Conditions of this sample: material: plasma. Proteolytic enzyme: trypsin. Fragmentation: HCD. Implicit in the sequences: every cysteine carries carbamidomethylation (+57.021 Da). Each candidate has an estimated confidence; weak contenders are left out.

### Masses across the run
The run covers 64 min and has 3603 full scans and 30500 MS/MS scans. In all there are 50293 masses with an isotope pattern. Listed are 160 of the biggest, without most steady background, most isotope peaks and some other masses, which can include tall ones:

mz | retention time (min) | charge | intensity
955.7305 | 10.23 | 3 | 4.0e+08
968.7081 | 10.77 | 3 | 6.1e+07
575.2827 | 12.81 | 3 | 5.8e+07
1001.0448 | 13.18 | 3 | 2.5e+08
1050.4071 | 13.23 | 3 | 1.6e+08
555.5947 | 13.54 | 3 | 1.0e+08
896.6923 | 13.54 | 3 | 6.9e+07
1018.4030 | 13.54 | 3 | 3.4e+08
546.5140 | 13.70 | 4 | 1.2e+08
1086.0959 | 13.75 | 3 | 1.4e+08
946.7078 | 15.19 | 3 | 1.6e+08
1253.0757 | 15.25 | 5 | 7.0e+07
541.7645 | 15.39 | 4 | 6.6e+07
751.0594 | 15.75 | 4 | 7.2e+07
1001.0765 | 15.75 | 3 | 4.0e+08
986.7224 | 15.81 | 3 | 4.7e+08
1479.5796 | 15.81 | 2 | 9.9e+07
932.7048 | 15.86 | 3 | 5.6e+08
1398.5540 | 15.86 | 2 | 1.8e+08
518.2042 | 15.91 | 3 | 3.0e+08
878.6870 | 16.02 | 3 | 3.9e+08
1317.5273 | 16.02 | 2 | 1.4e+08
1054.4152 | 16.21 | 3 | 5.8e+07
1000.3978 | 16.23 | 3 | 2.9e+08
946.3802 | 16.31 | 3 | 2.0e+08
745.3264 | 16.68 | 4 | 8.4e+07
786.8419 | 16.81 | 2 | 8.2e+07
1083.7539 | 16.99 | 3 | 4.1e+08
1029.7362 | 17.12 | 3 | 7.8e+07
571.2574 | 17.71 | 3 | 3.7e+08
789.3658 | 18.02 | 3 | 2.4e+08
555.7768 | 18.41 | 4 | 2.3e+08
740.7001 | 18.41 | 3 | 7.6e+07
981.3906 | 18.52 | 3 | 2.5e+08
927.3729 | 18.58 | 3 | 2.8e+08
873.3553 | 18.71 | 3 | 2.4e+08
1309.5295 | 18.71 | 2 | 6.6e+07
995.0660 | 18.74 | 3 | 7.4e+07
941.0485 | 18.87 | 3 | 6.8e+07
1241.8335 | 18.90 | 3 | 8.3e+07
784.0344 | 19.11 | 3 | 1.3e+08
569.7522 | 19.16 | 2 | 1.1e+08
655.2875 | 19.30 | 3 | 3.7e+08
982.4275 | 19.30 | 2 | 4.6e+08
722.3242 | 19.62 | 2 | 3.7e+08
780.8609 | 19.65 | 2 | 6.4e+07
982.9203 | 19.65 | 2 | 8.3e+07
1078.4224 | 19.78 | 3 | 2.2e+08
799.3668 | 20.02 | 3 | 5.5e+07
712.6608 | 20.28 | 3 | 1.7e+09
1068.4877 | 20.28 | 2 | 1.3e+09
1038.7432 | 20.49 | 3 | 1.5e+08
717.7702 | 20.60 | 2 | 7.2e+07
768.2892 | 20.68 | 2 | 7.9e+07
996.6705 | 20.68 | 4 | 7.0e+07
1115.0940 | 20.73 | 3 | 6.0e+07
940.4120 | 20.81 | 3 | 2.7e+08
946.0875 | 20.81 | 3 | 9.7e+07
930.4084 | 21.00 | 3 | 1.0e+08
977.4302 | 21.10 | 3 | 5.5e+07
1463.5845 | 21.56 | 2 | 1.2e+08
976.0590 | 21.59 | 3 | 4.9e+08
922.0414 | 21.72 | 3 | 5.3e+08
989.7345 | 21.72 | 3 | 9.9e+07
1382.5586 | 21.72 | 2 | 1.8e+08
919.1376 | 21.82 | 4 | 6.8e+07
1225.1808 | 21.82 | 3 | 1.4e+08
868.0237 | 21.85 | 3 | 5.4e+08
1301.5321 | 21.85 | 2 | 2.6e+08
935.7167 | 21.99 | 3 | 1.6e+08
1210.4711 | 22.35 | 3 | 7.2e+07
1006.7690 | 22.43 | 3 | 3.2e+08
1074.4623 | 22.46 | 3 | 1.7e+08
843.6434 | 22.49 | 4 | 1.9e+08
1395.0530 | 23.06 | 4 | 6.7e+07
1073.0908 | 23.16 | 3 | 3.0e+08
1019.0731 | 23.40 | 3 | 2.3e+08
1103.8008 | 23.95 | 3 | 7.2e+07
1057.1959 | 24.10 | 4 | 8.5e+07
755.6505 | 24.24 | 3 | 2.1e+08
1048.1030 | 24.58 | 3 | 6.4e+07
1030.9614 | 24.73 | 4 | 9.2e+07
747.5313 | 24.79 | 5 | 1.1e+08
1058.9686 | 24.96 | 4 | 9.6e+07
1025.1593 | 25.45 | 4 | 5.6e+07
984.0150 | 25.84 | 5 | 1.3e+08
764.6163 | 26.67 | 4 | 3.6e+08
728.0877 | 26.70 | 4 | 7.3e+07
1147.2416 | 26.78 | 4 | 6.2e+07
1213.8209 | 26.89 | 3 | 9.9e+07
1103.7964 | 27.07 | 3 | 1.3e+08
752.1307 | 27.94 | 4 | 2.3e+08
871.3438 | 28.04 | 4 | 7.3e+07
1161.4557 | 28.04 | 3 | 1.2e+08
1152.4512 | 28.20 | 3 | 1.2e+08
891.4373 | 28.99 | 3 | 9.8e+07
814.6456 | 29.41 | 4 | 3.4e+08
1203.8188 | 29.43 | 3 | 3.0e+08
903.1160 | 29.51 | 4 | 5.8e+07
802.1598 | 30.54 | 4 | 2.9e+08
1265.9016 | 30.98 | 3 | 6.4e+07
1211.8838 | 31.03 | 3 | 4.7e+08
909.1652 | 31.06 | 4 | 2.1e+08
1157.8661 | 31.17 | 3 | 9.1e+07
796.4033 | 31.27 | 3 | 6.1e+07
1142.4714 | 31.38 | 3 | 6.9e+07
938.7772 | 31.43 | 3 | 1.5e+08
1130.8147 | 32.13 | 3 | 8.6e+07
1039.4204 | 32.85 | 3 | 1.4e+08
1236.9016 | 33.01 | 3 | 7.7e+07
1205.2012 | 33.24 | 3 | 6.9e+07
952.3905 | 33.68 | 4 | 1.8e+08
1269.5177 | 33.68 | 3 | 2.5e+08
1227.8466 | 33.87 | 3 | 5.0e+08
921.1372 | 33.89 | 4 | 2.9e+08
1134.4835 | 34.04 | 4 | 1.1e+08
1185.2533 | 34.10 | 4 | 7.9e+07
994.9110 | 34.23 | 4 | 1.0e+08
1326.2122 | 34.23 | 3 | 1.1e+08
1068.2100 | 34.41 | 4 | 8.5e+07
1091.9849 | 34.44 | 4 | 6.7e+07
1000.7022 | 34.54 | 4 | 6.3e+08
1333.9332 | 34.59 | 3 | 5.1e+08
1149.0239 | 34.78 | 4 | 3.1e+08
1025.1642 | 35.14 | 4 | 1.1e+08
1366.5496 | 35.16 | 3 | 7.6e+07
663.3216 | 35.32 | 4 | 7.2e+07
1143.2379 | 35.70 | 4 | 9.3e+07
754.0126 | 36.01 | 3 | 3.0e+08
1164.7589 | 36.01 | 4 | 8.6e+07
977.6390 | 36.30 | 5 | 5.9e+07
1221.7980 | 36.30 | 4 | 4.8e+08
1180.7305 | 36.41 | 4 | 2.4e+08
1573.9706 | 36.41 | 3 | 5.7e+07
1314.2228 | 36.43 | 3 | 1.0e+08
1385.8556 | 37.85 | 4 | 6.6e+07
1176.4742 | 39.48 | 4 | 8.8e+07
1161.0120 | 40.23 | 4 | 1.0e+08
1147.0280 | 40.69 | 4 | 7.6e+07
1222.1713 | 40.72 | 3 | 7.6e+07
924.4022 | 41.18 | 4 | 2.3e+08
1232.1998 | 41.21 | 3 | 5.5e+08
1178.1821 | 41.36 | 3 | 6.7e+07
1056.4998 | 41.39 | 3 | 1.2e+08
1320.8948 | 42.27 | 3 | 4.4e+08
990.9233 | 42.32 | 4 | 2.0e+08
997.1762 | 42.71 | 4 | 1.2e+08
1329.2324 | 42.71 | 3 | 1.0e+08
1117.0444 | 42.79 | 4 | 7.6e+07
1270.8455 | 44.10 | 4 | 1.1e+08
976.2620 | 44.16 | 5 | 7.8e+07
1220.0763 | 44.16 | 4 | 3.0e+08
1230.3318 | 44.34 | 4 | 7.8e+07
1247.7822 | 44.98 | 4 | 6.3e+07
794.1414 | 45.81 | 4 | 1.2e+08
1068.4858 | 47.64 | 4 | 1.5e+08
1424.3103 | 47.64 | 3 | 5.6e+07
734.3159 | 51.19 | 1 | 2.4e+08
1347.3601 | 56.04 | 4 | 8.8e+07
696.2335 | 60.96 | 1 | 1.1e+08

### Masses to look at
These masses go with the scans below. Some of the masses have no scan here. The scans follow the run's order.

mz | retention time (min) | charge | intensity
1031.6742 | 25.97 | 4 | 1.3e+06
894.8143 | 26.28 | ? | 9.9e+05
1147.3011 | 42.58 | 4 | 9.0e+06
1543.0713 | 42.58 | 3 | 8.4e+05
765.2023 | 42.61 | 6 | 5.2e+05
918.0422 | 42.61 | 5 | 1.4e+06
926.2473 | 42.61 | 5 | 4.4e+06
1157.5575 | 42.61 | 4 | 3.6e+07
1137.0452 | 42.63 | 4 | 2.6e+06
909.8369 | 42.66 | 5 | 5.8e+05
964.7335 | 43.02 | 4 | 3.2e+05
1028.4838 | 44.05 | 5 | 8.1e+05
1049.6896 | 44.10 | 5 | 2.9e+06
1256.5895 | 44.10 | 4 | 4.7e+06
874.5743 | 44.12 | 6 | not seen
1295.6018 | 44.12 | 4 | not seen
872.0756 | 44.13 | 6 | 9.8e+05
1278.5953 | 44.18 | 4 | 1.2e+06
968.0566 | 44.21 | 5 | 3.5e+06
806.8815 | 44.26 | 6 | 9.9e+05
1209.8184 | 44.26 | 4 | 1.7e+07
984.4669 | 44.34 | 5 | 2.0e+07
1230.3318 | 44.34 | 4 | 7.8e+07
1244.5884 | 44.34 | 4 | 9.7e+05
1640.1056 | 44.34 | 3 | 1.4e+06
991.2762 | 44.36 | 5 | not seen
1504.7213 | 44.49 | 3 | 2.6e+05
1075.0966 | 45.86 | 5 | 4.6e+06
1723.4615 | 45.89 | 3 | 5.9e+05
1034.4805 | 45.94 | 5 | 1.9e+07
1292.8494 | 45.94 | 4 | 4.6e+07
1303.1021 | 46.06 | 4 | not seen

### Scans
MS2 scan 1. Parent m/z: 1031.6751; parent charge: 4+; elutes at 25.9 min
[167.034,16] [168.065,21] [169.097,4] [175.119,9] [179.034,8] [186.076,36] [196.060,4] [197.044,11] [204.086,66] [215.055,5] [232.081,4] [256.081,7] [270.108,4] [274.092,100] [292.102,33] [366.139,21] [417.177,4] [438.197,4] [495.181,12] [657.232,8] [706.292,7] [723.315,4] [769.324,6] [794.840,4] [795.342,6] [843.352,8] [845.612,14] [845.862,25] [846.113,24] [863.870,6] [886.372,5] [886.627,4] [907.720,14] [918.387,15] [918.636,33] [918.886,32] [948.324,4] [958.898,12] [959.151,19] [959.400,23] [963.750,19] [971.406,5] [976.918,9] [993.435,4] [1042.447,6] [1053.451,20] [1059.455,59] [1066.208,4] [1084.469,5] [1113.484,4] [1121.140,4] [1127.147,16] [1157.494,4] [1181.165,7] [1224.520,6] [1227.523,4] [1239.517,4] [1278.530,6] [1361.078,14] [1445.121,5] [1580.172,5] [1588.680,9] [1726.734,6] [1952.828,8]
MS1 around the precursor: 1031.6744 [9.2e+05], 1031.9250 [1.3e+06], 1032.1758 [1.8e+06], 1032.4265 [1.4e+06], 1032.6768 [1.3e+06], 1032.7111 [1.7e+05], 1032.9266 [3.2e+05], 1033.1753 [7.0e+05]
Sequences that fit: {"EGTPAPFGDQSHPEPESWNAAQHCQQDR + O-linked sugar of composition HexNAc1Hex1NeuAc2 (+947.323 Da) (site open)": 0.90}
Identified fragments:
- y1, 175.12
- y5, 706.29
- y6, 843.35
- y7, 971.41
- y8, 1042.45
- y9, 1113.48
- y10, 1227.52
- y14, 1726.73
- y14(2+), 863.87
- y16, 1952.83
- y16(2+), 976.92
- y23(2+), 1361.08
- y23(3+), 907.72
- y25(2+), 1445.12
- y25(3+), 963.75
- b12, 1224.52
- b3-H2O, 270.11
- b5-H2O, 438.20
- HexNAc-2H2O oxonium, 168.07
- HexNAc-H2O oxonium, 186.08
- HexNAc oxonium, 204.09
- NeuAc-H2O oxonium, 274.09
- NeuAc oxonium, 292.10
- HexHexNAc oxonium, 366.14
- HexHexNAcNeuAc oxonium, 657.23
- Y0(4+), 794.84
- Y1(4+), 845.61
- Y1(3+), 1127.15
- Y0(2+), 1588.68
- int. PA, 169.10
- int. PFGD, 417.18
- Y1(4+) M+1, 845.86
- Y1(4+) M+2, 846.11

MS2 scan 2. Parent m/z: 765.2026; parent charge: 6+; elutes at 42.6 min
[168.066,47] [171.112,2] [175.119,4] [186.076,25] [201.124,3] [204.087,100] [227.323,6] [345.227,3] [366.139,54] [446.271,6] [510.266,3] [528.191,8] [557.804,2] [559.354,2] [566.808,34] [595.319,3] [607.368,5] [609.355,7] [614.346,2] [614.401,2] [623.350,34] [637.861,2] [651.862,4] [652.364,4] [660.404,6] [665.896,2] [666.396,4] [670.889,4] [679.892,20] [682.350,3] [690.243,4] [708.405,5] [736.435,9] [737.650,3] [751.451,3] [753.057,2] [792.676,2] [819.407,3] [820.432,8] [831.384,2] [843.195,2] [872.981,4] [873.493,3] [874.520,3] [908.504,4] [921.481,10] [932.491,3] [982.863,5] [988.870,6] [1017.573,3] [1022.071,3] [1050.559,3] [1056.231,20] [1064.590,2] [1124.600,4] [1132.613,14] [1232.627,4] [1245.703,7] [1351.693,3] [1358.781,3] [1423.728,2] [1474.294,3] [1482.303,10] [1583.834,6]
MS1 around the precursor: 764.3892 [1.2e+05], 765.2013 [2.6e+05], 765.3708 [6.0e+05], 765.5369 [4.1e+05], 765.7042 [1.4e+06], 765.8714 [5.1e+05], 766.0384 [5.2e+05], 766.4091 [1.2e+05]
Sequences that fit: {"LSLHRPALEDLLLGSEAN(HexNAc4Hex5)LTCTLTGLR": 0.90}
Identified fragments:
- y1, 175.12
- y3, 345.23
- y4, 446.27
- y5, 559.35
- y6, 660.40
- y7, 820.43
- y8, 921.48
- b2, 201.12
- b5, 607.37
- b9, 1017.57
- b10, 1132.61
- b10(2+), 566.81
- b11, 1245.70
- b11(2+), 623.35
- b12, 1358.78
- b12(2+), 679.89
- b13(2+), 736.44
- b16(2+), 872.98
- b17(2+), 908.50
- b19(2+), 1022.07
- b10-H2O(2+), 557.80
- b11-H2O(2+), 614.35
- b12-H2O(2+), 670.89
- HexNAc-2H2O oxonium, 168.07
- HexNAc-H2O oxonium, 186.08
- HexNAc oxonium, 204.09
- HexHexNAc oxonium, 366.14
- Hex2HexNAc oxonium, 528.19
- Y2(4+), 843.20
- Y1(3+), 1056.23
- Y0(2+), 1482.30
- Y1(2+), 1583.83
- int. LG, 171.11

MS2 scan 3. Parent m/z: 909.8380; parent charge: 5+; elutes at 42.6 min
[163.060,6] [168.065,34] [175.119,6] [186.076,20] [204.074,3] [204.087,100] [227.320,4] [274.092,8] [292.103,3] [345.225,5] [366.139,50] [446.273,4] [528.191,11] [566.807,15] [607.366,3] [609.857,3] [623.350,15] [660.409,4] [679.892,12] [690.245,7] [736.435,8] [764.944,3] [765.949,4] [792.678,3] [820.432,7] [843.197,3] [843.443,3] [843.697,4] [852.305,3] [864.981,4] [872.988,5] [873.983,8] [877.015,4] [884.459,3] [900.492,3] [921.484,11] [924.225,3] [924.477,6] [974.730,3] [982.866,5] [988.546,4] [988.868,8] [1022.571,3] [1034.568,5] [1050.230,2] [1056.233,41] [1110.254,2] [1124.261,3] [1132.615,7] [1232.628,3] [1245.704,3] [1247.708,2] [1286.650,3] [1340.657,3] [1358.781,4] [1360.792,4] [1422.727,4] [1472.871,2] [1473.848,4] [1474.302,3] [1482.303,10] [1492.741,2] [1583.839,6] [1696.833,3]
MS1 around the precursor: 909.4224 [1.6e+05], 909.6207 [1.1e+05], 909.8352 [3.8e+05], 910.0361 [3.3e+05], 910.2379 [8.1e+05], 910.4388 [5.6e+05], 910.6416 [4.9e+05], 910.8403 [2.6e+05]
Sequences that fit: {"LSLHRPALEDLLLGSEANLTCTLTGLR, glycosylated (about 1582 Da of glycan, composition uncertain)": 0.90}
Identified fragments:
- y1, 175.12
- y3, 345.23
- y4, 446.27
- y6, 660.41
- y7, 820.43
- y8, 921.48
- y9, 1034.57
- y14, 1492.74
- b5, 607.37
- b10, 1132.62
- b10(2+), 566.81
- b11, 1245.70
- b11(2+), 623.35
- b12, 1358.78
- b12(2+), 679.89
- b13(2+), 736.44
- b14(2+), 764.94
- b16(2+), 872.99
- HexNAc-2H2O oxonium, 168.07
- HexNAc-H2O oxonium, 186.08
- HexNAc oxonium, 204.09
- HexHexNAc oxonium, 366.14
- Hex2HexNAc oxonium, 528.19
- Y2(4+), 843.20
- Y4(4+), 924.23
- Y0(3+), 988.55
- Y1(3+), 1056.23
- Y0(2+), 1482.30
- Y1(2+), 1583.84
- Y2(4+) M+1, 843.44
- Y2(4+) M+2, 843.70
- Y4(4+) M+1, 924.48

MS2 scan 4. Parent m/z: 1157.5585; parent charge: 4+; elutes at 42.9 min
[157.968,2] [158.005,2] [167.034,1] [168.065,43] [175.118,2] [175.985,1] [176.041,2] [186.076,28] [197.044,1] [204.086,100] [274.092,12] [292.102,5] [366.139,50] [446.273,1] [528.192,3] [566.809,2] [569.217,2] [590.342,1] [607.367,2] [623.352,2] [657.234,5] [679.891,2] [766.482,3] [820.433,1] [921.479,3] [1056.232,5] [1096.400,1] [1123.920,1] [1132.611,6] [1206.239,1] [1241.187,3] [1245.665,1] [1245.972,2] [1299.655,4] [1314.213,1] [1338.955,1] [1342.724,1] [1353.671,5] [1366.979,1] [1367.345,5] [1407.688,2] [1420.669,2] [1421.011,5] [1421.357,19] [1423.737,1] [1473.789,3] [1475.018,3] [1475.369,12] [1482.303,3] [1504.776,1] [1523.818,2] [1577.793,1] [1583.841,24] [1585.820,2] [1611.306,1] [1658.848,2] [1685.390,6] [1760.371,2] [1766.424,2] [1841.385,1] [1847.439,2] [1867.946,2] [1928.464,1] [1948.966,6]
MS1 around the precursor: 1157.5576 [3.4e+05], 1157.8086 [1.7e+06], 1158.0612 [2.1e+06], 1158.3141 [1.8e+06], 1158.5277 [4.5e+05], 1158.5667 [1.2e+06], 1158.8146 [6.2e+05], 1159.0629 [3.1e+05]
Sequences that fit: {"LSLHRPALEDLLLGSEANLTCTLTGLR plus an N-glycan near 1664 Da; its composition is open": 0.90}
Identified fragments:
- y1, 175.12
- y4, 446.27
- y7, 820.43
- y8, 921.48
- b5, 607.37
- b10, 1132.61
- b10(2+), 566.81
- b11(2+), 623.35
- b12(2+), 679.89
- b5-NH3, 590.34
- HexNAc-2H2O oxonium, 168.07
- HexNAc-H2O oxonium, 186.08
- HexNAc oxonium, 204.09
- HexHexNAc oxonium, 366.14
- Hex2HexNAc oxonium, 528.19
- Y1(3+), 1056.23
- Y2(3+), 1123.92
- Y0(2+), 1482.30
- Y1(2+), 1583.84
- Y2(2+), 1685.39
- Y4(2+), 1847.44
- Y5(2+), 1928.46

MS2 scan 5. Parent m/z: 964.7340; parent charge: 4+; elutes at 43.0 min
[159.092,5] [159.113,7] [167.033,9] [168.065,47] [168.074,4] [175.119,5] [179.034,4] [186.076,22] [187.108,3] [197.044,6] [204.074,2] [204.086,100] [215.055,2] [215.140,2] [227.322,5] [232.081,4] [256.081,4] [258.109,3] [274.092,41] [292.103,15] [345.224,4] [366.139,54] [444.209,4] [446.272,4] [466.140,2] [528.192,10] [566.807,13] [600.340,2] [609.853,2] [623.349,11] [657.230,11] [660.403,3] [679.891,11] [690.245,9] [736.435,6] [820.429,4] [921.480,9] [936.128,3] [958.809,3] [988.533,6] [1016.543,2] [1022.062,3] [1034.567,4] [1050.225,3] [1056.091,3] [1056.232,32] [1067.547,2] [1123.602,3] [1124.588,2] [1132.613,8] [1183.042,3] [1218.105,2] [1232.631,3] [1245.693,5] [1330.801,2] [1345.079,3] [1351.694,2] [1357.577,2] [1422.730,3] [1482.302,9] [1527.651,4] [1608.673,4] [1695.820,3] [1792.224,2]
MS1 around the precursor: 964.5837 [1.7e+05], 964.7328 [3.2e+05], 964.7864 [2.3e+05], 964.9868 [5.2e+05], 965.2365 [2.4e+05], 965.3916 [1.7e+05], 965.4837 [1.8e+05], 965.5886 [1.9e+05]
Sequences that fit: {"LSLHRPALEDLLLGSEANLTCTLTGLR carrying about 892 Da of N-glycan of unsettled composition": 0.90}
Identified fragments:
- y1, 175.12
- y3, 345.22
- y4, 446.27
- y6, 660.40
- y7, 820.43
- y8, 921.48
- y9, 1034.57
- b10, 1132.61
- b10(2+), 566.81
- b11, 1245.69
- b11(2+), 623.35
- b12(2+), 679.89
- b13(2+), 736.44
- b19(2+), 1022.06
- HexNAc-2H2O oxonium, 168.07
- HexNAc-H2O oxonium, 186.08
- HexNAc oxonium, 204.09
- HexHexNAc oxonium, 366.14
- Hex2HexNAc oxonium, 528.19
- Y0(3+), 988.53
- Y1(3+), 1056.23
- Y0(2+), 1482.30
- int. LT, 215.14

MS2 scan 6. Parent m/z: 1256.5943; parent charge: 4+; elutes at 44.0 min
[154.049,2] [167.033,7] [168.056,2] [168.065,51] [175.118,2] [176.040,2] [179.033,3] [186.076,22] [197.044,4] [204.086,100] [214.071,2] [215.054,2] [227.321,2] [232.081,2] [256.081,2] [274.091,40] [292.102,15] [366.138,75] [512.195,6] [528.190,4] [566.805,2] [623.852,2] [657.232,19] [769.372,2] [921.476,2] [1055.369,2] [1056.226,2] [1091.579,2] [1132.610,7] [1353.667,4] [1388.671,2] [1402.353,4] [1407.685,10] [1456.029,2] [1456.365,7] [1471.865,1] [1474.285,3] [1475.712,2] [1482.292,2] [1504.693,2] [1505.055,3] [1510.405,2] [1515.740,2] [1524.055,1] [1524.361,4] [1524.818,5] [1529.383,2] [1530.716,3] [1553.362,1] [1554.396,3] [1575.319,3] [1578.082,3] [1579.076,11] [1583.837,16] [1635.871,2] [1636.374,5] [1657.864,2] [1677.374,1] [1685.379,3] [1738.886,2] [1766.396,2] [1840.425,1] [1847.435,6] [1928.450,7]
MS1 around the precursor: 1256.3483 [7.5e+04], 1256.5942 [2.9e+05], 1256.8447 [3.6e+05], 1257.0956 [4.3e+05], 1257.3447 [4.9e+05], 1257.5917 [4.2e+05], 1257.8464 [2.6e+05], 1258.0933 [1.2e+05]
Sequences that fit: no confident match

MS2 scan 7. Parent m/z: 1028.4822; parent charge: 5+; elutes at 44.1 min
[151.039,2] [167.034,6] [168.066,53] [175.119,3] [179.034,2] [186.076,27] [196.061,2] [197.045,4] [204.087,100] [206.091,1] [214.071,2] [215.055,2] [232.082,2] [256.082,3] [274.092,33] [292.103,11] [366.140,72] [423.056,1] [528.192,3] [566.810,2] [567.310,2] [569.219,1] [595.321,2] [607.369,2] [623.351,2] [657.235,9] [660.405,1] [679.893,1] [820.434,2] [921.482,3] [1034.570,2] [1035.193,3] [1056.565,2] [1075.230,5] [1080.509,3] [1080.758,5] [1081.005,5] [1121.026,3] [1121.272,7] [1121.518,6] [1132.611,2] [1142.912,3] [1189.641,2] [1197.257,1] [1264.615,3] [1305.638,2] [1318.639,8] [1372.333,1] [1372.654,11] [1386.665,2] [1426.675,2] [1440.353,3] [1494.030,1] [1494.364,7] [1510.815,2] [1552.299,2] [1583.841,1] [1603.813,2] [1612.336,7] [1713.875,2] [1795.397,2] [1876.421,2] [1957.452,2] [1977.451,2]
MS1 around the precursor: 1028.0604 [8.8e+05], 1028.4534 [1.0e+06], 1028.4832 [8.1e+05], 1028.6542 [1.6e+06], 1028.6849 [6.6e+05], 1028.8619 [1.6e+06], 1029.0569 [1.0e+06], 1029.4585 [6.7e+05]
Sequences that fit: unidentified

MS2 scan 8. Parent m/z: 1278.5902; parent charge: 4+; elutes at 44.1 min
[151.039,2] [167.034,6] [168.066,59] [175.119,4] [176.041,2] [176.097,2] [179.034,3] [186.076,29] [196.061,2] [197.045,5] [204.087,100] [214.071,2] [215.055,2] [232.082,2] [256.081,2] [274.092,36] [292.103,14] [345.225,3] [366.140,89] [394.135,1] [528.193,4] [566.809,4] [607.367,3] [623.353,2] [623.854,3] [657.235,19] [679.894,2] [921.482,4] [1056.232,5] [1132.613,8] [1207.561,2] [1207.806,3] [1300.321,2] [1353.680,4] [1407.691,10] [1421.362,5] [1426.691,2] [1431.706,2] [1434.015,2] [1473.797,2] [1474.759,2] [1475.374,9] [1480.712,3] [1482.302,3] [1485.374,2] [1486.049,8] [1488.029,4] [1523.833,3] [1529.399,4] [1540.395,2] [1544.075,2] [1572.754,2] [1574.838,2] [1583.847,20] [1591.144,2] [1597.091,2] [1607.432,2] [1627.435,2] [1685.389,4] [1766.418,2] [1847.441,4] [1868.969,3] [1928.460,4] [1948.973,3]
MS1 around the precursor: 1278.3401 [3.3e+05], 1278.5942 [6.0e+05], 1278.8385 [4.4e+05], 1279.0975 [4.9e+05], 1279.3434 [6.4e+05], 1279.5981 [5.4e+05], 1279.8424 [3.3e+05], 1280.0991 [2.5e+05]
Sequences that fit: {"LSLHRPALEDLLLGSEANLTCTLTGLR plus an N-glycan near 2148 Da; its composition is open": 0.90}
Identified fragments:
- y1, 175.12
- y3, 345.23
- y8, 921.48
- b5, 607.37
- b10, 1132.61
- b10(2+), 566.81
- b11(2+), 623.35
- b12(2+), 679.89
- HexNAc-2H2O oxonium, 168.07
- HexNAc-H2O oxonium, 186.08
- HexNAc oxonium, 204.09
- NeuAc-H2O oxonium, 274.09
- NeuAc oxonium, 292.10
- HexHexNAc oxonium, 366.14
- Hex2HexNAc oxonium, 528.19
- HexHexNAcNeuAc oxonium, 657.24
- Y1(3+), 1056.23
- Y0(2+), 1482.30
- Y1(2+), 1583.85
- Y2(2+), 1685.39
- Y3(2+), 1766.42
- Y4(2+), 1847.44
- Y5(2+), 1928.46
- b11(2+) M+1, 623.85

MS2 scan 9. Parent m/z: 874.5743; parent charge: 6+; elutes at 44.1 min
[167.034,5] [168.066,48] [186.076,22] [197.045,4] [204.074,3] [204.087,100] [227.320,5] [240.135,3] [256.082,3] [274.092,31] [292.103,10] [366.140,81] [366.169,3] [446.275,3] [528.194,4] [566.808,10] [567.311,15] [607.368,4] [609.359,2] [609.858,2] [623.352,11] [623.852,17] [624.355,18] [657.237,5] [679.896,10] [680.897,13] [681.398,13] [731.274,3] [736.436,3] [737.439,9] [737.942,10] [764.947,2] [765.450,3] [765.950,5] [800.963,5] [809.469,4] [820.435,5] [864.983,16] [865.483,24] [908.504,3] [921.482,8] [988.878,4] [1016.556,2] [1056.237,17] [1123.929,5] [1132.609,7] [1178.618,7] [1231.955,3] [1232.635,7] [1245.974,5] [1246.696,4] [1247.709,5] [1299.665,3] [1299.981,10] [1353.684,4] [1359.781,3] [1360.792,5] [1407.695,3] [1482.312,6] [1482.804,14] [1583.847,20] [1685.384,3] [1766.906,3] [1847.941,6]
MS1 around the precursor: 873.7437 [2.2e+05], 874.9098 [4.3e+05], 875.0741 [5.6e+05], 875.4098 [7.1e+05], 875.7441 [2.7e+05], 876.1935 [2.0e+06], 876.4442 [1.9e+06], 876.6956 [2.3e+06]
Sequences that fit: {"LSLHRPALEDLLLGSEAN(HexNAc5Hex6NeuAc1)LTCTLTGLR": 0.90}
Identified fragments:
- y4, 446.28
- y7, 820.44
- y8, 921.48
- b5, 607.37
- b10, 1132.61
- b10(2+), 566.81
- b11(2+), 623.35
- b12(2+), 679.90
- b13(2+), 736.44
- b14(2+), 764.95
- b17(2+), 908.50
- y9-H2O, 1016.56
- HexNAc-2H2O oxonium, 168.07
- HexNAc-H2O oxonium, 186.08
- HexNAc oxonium, 204.09
- NeuAc-H2O oxonium, 274.09
- NeuAc oxonium, 292.10
- HexHexNAc oxonium, 366.14
- Hex2HexNAc oxonium, 528.19
- HexHexNAcNeuAc oxonium, 657.24
- Y1(3+), 1056.24
- Y2(3+), 1123.93
- Y4(3+), 1231.96
- Y0(2+), 1482.31
- Y1(2+), 1583.85
- Y2(2+), 1685.38
- b11(2+) M+1, 623.85
- b11(2+) M+2, 624.36
- b14(2+) M+1, 765.45
- b14(2+) M+2, 765.95
- Y0(2+) M+1, 1482.80

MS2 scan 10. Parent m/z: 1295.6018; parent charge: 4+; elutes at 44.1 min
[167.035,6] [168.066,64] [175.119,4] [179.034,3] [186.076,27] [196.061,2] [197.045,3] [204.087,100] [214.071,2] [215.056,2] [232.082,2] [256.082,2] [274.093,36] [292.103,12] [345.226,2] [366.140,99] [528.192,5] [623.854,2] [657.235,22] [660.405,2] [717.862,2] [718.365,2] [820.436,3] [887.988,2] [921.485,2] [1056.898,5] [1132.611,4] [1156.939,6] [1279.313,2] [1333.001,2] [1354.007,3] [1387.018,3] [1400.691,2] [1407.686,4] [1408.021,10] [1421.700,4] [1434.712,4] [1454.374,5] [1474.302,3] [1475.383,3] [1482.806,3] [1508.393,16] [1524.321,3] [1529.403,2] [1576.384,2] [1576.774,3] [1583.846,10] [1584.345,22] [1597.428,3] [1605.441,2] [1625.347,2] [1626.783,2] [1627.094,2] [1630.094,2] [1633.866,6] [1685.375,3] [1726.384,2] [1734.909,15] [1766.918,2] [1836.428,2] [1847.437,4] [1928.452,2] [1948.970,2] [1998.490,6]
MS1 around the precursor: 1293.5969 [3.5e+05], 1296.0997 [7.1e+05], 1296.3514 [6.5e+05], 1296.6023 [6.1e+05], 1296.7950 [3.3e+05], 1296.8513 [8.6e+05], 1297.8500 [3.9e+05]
Sequences that fit: {"LSLHRPALEDLLLGSEANLTCTLTGLR with an N-glycan of about 2216 Da, composition not settled": 0.90}
Identified fragments:
- y1, 175.12
- y3, 345.23
- y6, 660.41
- y7, 820.44
- y8, 921.49
- y13(2+), 718.37
- b10, 1132.61
- HexNAc-2H2O oxonium, 168.07
- HexNAc-H2O oxonium, 186.08
- HexNAc oxonium, 204.09
- HexHexNAc oxonium, 366.14
- Hex2HexNAc oxonium, 528.19
- Y1(2+), 1583.85
- Y2(2+), 1685.38
- Y4(2+), 1847.44
- Y5(2+), 1928.45
- Y1(2+) M+1, 1584.35

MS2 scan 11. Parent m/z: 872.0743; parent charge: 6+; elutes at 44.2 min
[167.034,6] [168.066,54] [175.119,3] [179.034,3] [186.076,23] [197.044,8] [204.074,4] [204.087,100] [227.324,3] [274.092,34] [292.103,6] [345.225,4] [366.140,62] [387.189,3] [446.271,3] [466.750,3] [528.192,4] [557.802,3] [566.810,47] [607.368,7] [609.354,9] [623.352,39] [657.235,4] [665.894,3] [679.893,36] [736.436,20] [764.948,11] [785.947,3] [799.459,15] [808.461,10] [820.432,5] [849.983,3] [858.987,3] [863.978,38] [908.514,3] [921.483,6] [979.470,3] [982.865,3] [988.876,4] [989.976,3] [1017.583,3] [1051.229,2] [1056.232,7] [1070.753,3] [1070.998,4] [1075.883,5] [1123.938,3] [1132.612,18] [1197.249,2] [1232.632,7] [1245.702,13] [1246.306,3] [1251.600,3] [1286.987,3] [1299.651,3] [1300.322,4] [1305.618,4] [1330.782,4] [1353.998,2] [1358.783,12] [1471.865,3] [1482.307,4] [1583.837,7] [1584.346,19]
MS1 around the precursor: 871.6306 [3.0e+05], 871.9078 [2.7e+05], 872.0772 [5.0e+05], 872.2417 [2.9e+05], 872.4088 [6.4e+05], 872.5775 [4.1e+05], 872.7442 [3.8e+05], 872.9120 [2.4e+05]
Sequences that fit: {"LSLHRPALEDLLLGSEANLTCTLTGLR with an N-glycan of about 2264 Da, composition not settled": 0.90}
Identified fragments:
- y1, 175.12
- y3, 345.23
- y4, 446.27
- y7, 820.43
- y8, 921.48
- b5, 607.37
- b9, 1017.58
- b10, 1132.61
- b10(2+), 566.81
- b11, 1245.70
- b11(2+), 623.35
- b12, 1358.78
- b12(2+), 679.89
- b13, 1471.87
- b13(2+), 736.44
- b14(2+), 764.95
- b15(2+), 808.46
- b10-H2O(2+), 557.80
- b15-H2O(2+), 799.46
- b16-H2O(2+), 863.98
- a12, 1330.78
- HexNAc-2H2O oxonium, 168.07
- HexNAc-H2O oxonium, 186.08
- HexNAc oxonium, 204.09
- HexHexNAc oxonium, 366.14
- Hex2HexNAc oxonium, 528.19
- Y1(3+), 1056.23
- Y0(2+), 1482.31
- Y1(2+), 1583.84
- int. LGSE, 387.19
- Y1(2+) M+1, 1584.35

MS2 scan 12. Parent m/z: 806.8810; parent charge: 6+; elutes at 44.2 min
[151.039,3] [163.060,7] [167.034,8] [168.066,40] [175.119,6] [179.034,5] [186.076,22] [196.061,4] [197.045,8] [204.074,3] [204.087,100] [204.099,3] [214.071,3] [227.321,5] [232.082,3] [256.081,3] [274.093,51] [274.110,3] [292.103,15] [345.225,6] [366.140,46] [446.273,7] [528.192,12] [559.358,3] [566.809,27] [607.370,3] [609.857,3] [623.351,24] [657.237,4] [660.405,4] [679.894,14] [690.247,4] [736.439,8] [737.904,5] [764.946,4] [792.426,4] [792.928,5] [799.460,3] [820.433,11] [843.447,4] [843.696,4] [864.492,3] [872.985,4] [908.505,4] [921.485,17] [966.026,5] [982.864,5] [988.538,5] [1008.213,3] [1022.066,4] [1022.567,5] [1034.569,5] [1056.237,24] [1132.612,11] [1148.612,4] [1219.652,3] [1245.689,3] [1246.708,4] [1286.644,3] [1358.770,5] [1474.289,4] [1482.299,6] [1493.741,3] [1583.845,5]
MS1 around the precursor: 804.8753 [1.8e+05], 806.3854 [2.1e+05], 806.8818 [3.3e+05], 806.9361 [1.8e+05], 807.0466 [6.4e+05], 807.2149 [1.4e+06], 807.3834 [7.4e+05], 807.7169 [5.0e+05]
Sequences that fit: {"LSLHRPALEDLLLGSEAN(HexNAc3Hex6NeuAc1)LTCTLTGLR": 0.90}
Identified fragments:
- y1, 175.12
- y3, 345.23
- y4, 446.27
- y5, 559.36
- y6, 660.41
- y7, 820.43
- y8, 921.49
- y9, 1034.57
- y10, 1148.61
- y11, 1219.65
- b5, 607.37
- b10, 1132.61
- b10(2+), 566.81
- b11, 1245.69
- b11(2+), 623.35
- b12, 1358.77
- b12(2+), 679.89
- b13(2+), 736.44
- b14(2+), 764.95
- b16(2+), 872.99
- b17(2+), 908.51
- b19(2+), 1022.07
- b15-H2O(2+), 799.46
- HexNAc-2H2O oxonium, 168.07
- HexNAc-H2O oxonium, 186.08
- HexNAc oxonium, 204.09
- NeuAc-H2O oxonium, 274.09
- NeuAc oxonium, 292.10
- HexHexNAc oxonium, 366.14
- Hex2HexNAc oxonium, 528.19
- HexHexNAcNeuAc oxonium, 657.24
- Y1(4+), 792.43
- Y0(3+), 988.54
- Y1(3+), 1056.24
- Y0(2+), 1482.30
- Y1(2+), 1583.85
- b19(2+) M+1, 1022.57

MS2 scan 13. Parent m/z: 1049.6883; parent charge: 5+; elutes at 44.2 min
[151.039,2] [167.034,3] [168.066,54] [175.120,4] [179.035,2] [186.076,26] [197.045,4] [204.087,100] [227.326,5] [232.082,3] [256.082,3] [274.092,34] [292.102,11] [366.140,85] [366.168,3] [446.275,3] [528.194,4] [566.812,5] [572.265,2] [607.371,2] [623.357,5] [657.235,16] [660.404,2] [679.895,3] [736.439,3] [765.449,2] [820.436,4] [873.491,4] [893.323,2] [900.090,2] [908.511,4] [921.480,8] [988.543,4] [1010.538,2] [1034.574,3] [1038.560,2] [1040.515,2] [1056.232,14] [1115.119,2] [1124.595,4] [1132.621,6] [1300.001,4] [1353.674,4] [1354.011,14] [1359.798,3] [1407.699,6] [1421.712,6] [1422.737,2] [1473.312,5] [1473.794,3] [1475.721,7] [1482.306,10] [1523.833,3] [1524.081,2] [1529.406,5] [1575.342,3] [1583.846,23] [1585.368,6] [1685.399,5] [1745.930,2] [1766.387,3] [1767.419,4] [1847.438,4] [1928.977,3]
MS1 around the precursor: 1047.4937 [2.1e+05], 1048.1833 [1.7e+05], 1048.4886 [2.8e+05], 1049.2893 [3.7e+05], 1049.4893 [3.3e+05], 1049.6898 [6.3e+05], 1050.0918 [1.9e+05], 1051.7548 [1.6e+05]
Sequences that fit: {"LSLHRPALEDLLLGSEAN(HexNAc5Hex6NeuAc1)LTCTLTGLR via the M+2 peak": 0.90}
Identified fragments:
- y1, 175.12
- y4, 446.28
- y6, 660.40
- y7, 820.44
- y8, 921.48
- y9, 1034.57
- b5, 607.37
- b10, 1132.62
- b10(2+), 566.81
- b11(2+), 623.36
- b12(2+), 679.90
- b13(2+), 736.44
- b17(2+), 908.51
- y14-NH3, 1475.72
- HexNAc-2H2O oxonium, 168.07
- HexNAc-H2O oxonium, 186.08
- HexNAc oxonium, 204.09
- NeuAc-H2O oxonium, 274.09
- NeuAc oxonium, 292.10
- HexHexNAc oxonium, 366.14
- Hex2HexNAc oxonium, 528.19
- HexHexNAcNeuAc oxonium, 657.24
- Y0(3+), 988.54
- Y1(3+), 1056.23
- Y0(2+), 1482.31
- Y1(2+), 1583.85
- Y2(2+), 1685.40
- Y4(2+), 1847.44

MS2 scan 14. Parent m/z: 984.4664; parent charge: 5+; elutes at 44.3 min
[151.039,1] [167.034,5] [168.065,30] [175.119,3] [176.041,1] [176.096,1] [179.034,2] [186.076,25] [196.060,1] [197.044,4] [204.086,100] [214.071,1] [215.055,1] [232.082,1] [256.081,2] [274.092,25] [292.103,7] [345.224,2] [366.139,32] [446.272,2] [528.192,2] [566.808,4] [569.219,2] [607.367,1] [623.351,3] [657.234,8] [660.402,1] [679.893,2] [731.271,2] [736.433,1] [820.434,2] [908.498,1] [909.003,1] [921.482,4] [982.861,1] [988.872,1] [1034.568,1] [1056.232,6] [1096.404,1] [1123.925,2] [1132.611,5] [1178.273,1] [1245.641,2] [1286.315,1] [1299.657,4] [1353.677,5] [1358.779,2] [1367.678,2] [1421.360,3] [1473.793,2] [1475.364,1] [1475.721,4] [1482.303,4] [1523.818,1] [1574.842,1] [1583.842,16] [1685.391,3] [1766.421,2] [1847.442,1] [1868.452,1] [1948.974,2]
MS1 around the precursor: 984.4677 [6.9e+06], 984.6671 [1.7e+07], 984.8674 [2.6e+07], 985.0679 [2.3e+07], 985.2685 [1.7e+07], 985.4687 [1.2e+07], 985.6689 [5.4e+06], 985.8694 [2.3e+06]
Sequences that fit: {"LSLHRPALEDLLLGSEAN(HexNAc5Hex4NeuAc1)LTCTLTGLR": 0.90}
Identified fragments:
- y1, 175.12
- y3, 345.22
- y4, 446.27
- y6, 660.40
- y7, 820.43
- y8, 921.48
- y9, 1034.57
- b5, 607.37
- b10, 1132.61
- b10(2+), 566.81
- b11(2+), 623.35
- b12, 1358.78
- b12(2+), 679.89
- b13(2+), 736.43
- b17(2+), 908.50
- y14-NH3, 1475.72
- HexNAc-2H2O oxonium, 168.07
- HexNAc-H2O oxonium, 186.08
- HexNAc oxonium, 204.09
- NeuAc-H2O oxonium, 274.09
- NeuAc oxonium, 292.10
- HexHexNAc oxonium, 366.14
- Hex2HexNAc oxonium, 528.19
- HexHexNAcNeuAc oxonium, 657.23
- Y1(3+), 1056.23
- Y2(3+), 1123.93
- Y0(2+), 1482.30
- Y1(2+), 1583.84
- Y2(2+), 1685.39
- Y3(2+), 1766.42
- Y4(2+), 1847.44
- b17(2+) M+1, 909.00

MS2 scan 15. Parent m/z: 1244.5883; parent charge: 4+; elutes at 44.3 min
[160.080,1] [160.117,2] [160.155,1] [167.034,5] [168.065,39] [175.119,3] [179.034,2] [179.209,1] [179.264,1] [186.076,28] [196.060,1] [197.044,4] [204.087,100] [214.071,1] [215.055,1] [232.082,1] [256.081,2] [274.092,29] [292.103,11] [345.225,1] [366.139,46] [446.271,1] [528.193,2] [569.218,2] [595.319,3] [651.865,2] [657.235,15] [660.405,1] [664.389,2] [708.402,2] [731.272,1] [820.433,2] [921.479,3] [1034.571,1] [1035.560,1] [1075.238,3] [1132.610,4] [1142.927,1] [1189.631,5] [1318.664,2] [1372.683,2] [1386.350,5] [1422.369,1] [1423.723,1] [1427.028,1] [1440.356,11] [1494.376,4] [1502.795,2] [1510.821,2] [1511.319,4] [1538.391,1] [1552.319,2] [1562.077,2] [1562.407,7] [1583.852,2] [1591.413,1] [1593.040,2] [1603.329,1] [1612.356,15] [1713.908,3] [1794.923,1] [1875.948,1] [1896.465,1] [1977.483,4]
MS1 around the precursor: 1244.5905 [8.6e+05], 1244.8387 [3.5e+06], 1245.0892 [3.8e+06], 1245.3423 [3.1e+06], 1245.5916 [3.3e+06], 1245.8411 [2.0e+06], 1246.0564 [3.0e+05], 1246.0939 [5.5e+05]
Sequences that fit: no confident match

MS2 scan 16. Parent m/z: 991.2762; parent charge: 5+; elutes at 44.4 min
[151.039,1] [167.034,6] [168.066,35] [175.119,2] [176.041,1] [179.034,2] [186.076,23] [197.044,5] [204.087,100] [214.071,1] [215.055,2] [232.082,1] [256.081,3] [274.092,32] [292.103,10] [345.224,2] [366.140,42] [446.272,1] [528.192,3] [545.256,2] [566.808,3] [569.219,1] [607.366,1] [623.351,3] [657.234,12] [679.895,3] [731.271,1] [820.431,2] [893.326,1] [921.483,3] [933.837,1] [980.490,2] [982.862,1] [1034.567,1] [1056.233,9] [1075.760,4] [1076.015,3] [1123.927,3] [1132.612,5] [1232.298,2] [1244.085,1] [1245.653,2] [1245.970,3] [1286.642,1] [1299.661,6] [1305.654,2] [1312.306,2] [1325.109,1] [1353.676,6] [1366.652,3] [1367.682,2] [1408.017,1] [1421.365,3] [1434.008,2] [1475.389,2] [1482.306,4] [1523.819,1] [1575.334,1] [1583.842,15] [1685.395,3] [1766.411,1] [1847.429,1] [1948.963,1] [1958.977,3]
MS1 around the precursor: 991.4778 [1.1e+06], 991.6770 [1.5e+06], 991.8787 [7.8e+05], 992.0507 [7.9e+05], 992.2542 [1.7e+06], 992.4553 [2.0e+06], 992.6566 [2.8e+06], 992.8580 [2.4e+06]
Sequences that fit: {"LSLHRPALEDLLLGSEANLTCTLTGLR carrying about 1988 Da of N-glycan of unsettled composition, taking the precursor as the M+1 isotope peak": 0.90}
Identified fragments:
- y1, 175.12
- y3, 345.22
- y4, 446.27
- y7, 820.43
- y8, 921.48
- y9, 1034.57
- b5, 607.37
- b10, 1132.61
- b10(2+), 566.81
- b11(2+), 623.35
- b12(2+), 679.90
- HexNAc-2H2O oxonium, 168.07
- HexNAc-H2O oxonium, 186.08
- HexNAc oxonium, 204.09
- HexHexNAc oxonium, 366.14
- Hex2HexNAc oxonium, 528.19
- Y1(3+), 1056.23
- Y2(3+), 1123.93
- Y0(2+), 1482.31
- Y1(2+), 1583.84
- Y2(2+), 1685.40
- Y3(2+), 1766.41
- Y4(2+), 1847.43

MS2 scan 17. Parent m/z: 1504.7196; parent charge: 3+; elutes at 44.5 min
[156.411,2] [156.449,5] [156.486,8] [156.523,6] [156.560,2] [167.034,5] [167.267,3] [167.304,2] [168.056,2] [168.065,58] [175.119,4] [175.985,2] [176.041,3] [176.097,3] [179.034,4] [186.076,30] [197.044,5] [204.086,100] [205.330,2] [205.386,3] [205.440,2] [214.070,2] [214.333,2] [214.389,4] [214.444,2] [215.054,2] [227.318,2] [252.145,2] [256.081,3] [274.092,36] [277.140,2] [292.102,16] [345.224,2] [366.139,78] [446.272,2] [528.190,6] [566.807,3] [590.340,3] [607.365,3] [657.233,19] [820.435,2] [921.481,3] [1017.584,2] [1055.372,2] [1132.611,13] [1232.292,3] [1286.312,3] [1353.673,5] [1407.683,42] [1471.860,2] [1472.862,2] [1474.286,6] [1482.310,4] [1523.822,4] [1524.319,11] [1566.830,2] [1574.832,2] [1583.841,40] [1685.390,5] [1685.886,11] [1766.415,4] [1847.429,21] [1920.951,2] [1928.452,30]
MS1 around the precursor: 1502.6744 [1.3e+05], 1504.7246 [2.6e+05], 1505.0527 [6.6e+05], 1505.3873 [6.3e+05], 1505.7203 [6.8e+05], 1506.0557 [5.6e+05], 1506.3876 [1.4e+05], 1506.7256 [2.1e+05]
Sequences that fit: {"LSLHRPALEDLLLGSEAN(HexNAc3Hex4NeuAc1)LTCTLTGLR": 0.90}
Identified fragments:
- y1, 175.12
- y3, 345.22
- y4, 446.27
- y7, 820.44
- y8, 921.48
- b5, 607.37
- b9, 1017.58
- b10, 1132.61
- b10(2+), 566.81
- b13, 1471.86
- b5-NH3, 590.34
- HexNAc-2H2O oxonium, 168.07
- HexNAc-H2O oxonium, 186.08
- HexNAc oxonium, 204.09
- NeuAc-H2O oxonium, 274.09
- NeuAc oxonium, 292.10
- HexHexNAc oxonium, 366.14
- Hex2HexNAc oxonium, 528.19
- HexHexNAcNeuAc oxonium, 657.23
- Y0(2+), 1482.31
- Y1(2+), 1583.84
- Y2(2+), 1685.39
- Y3(2+), 1766.42
- Y4(2+), 1847.43
- Y5(2+), 1928.45
- b13 M+1, 1472.86
- Y2(2+) M+1, 1685.89

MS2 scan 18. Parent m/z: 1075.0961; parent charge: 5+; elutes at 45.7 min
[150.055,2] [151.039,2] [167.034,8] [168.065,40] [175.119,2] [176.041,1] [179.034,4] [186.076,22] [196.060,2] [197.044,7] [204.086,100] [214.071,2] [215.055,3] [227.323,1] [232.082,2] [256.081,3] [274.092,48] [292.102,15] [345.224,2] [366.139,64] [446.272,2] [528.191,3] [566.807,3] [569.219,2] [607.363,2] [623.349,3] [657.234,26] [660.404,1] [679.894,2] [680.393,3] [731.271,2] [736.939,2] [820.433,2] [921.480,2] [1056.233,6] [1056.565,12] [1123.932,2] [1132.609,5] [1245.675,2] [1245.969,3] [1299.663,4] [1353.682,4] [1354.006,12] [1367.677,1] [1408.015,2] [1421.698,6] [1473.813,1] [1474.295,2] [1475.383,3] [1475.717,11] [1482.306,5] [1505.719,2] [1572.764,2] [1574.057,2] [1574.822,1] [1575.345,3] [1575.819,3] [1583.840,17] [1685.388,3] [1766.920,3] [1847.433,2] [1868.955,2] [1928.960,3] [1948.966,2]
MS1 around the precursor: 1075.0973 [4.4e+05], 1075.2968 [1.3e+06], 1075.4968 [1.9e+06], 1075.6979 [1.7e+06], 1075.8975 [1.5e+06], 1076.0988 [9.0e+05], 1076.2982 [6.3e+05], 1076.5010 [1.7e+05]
Sequences that fit: {"LSLHRPALEDLLLGSEAN(HexNAc5Hex5NeuAc2)LTCTLTGLR": 0.90}
Identified fragments:
- y1, 175.12
- y3, 345.22
- y4, 446.27
- y6, 660.40
- y7, 820.43
- y8, 921.48
- b5, 607.36
- b10, 1132.61
- b10(2+), 566.81
- b11(2+), 623.35
- b12(2+), 679.89
- y14-NH3, 1475.72
- HexNAc-2H2O oxonium, 168.07
- HexNAc-H2O oxonium, 186.08
- HexNAc oxonium, 204.09
- NeuAc-H2O oxonium, 274.09
- NeuAc oxonium, 292.10
- HexHexNAc oxonium, 366.14
- Hex2HexNAc oxonium, 528.19
- HexHexNAcNeuAc oxonium, 657.23
- Y1(3+), 1056.23
- Y2(3+), 1123.93
- Y0(2+), 1482.31
- Y1(2+), 1583.84
- Y2(2+), 1685.39
- Y4(2+), 1847.43
- b12(2+) M+1, 680.39
- Y1(3+) M+1, 1056.57

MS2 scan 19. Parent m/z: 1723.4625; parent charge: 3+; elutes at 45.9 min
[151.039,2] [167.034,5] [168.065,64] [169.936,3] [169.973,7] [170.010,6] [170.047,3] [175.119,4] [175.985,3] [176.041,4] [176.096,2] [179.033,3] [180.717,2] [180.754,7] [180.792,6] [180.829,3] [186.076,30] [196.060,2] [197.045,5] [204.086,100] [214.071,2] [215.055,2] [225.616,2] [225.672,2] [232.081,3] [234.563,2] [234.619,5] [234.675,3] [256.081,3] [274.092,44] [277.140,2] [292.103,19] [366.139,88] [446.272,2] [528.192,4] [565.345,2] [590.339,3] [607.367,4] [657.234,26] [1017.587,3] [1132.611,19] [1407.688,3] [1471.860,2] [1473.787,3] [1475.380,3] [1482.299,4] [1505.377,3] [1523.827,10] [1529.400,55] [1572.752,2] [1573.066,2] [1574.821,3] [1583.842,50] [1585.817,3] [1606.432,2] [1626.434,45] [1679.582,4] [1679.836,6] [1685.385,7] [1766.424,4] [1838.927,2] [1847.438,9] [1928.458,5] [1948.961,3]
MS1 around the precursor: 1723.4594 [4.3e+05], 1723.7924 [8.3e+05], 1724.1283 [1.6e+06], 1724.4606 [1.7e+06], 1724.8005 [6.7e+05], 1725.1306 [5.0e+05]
Sequences that fit: {"LSLHRPALEDLLLGSEAN(HexNAc4Hex5NeuAc2)LTCTLTGLR": 0.90}
Identified fragments:
- y1, 175.12
- y4, 446.27
- b5, 607.37
- b9, 1017.59
- b10, 1132.61
- b13, 1471.86
- b5-NH3, 590.34
- HexNAc-2H2O oxonium, 168.07
- HexNAc-H2O oxonium, 186.08
- HexNAc oxonium, 204.09
- NeuAc-H2O oxonium, 274.09
- NeuAc oxonium, 292.10
- HexHexNAc oxonium, 366.14
- Hex2HexNAc oxonium, 528.19
- HexHexNAcNeuAc oxonium, 657.23
- Y0(2+), 1482.30
- Y1(2+), 1583.84
- Y2(2+), 1685.39
- Y4(2+), 1847.44
- Y5(2+), 1928.46

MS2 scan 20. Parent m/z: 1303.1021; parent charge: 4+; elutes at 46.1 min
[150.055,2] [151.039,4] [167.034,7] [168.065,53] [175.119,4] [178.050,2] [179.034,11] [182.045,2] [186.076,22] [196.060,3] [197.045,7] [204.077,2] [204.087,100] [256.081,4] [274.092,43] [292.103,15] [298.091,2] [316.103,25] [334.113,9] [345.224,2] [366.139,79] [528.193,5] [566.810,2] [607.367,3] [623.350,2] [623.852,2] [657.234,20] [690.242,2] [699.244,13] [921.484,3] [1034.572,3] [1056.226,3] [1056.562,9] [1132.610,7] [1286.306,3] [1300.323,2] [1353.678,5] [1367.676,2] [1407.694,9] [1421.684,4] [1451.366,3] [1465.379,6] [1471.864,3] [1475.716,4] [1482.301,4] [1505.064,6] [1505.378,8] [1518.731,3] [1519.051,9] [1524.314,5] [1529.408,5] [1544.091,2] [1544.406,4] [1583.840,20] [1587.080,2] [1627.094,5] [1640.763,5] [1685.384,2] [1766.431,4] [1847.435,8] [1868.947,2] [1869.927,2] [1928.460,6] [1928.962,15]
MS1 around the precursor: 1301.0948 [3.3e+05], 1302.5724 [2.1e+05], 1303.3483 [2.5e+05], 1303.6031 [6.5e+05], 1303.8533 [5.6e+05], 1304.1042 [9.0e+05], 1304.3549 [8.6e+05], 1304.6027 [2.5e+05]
Sequences that fit: {"LSLHRPALEDLLLGSEAN(HexNAc5Hex4NeuAc2)LTCTLTGLR": 0.90}
Identified fragments:
- y1, 175.12
- y3, 345.22
- y8, 921.48
- y9, 1034.57
- b5, 607.37
- b10, 1132.61
- b10(2+), 566.81
- b11(2+), 623.35
- b13, 1471.86
- y14-NH3, 1475.72
- HexNAc-2H2O oxonium, 168.07
- HexNAc-H2O oxonium, 186.08
- HexNAc oxonium, 204.09
- NeuAc-H2O oxonium, 274.09
- NeuAc oxonium, 292.10
- HexHexNAc oxonium, 366.14
- Hex2HexNAc oxonium, 528.19
- HexHexNAcNeuAc oxonium, 657.23
- Y1(3+), 1056.23
- Y0(2+), 1482.30
- Y1(2+), 1583.84
- Y2(2+), 1685.38
- Y4(2+), 1847.44
- Y5(2+), 1928.46
- b11(2+) M+1, 623.85
- Y1(3+) M+1, 1056.56
- Y5(2+) M+1, 1928.96

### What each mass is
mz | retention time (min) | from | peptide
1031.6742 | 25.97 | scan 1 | EGTPAPFGDQSHPEPESWNAAQHCQQDR, carrying O-linked sugar of composition HexNAc1Hex1NeuAc2 (+947.323 Da) at an undetermined site
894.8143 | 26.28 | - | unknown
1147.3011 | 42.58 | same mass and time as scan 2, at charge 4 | LSLHRPALEDLLLGSEAN(HexNAc4Hex5)LTCTLTGLR
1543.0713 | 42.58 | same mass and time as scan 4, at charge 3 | LSLHRPALEDLLLGSEANLTCTLTGLR plus an N-glycan near 1664 Da; its composition is open
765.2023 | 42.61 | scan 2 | LSLHRPALEDLLLGSEAN(HexNAc4Hex5)LTCTLTGLR
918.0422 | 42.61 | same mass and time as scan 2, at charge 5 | LSLHRPALEDLLLGSEAN(HexNAc4Hex5)LTCTLTGLR
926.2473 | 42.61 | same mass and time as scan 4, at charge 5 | LSLHRPALEDLLLGSEANLTCTLTGLR carrying about 1664 Da of N-glycan of unsettled composition
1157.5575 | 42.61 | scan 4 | LSLHRPALEDLLLGSEANLTCTLTGLR with an N-glycan of about 1664 Da, composition not settled
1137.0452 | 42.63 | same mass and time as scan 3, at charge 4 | LSLHRPALEDLLLGSEANLTCTLTGLR carrying about 1582 Da of N-glycan of unsettled composition
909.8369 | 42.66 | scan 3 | LSLHRPALEDLLLGSEANLTCTLTGLR, glycosylated (about 1582 Da of glycan, composition uncertain)
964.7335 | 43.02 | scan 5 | LSLHRPALEDLLLGSEANLTCTLTGLR with an N-glycan of about 892 Da, composition not settled
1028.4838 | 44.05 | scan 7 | unknown
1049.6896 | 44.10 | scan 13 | LSLHRPALEDLLLGSEAN(HexNAc5Hex6NeuAc1)LTCTLTGLR via the M+2 peak
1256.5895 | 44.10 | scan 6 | unknown
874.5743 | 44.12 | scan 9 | LSLHRPALEDLLLGSEAN(HexNAc5Hex6NeuAc1)LTCTLTGLR
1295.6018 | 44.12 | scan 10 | LSLHRPALEDLLLGSEANLTCTLTGLR plus an N-glycan near 2216 Da; its composition is open
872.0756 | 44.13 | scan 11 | LSLHRPALEDLLLGSEANLTCTLTGLR plus an N-glycan near 2264 Da; its composition is open
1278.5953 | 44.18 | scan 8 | LSLHRPALEDLLLGSEANLTCTLTGLR plus an N-glycan near 2148 Da; its composition is open
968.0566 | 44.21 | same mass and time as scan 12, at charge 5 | LSLHRPALEDLLLGSEAN(HexNAc3Hex6NeuAc1)LTCTLTGLR
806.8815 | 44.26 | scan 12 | LSLHRPALEDLLLGSEAN(HexNAc3Hex6NeuAc1)LTCTLTGLR
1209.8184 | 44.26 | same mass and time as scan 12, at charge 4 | LSLHRPALEDLLLGSEAN(HexNAc3Hex6NeuAc1)LTCTLTGLR
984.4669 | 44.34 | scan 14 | LSLHRPALEDLLLGSEAN(HexNAc5Hex4NeuAc1)LTCTLTGLR
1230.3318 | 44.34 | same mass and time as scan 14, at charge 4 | LSLHRPALEDLLLGSEAN(HexNAc5Hex4NeuAc1)LTCTLTGLR
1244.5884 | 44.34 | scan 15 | unknown
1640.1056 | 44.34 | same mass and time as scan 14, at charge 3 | LSLHRPALEDLLLGSEAN(HexNAc5Hex4NeuAc1)LTCTLTGLR
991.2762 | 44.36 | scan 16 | LSLHRPALEDLLLGSEANLTCTLTGLR plus an N-glycan near 1988 Da; its composition is open, taking the precursor as the M+1 isotope peak
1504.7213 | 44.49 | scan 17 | LSLHRPALEDLLLGSEAN(HexNAc3Hex4NeuAc1)LTCTLTGLR
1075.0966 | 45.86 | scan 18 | LSLHRPALEDLLLGSEAN(HexNAc5Hex5NeuAc2)LTCTLTGLR
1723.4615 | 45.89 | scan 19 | LSLHRPALEDLLLGSEAN(HexNAc4Hex5NeuAc2)LTCTLTGLR
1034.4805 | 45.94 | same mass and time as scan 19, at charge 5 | LSLHRPALEDLLLGSEAN(HexNAc4Hex5NeuAc2)LTCTLTGLR
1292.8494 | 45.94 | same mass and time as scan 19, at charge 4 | LSLHRPALEDLLLGSEAN(HexNAc4Hex5NeuAc2)LTCTLTGLR
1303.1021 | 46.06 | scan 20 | LSLHRPALEDLLLGSEAN(HexNAc5Hex4NeuAc2)LTCTLTGLR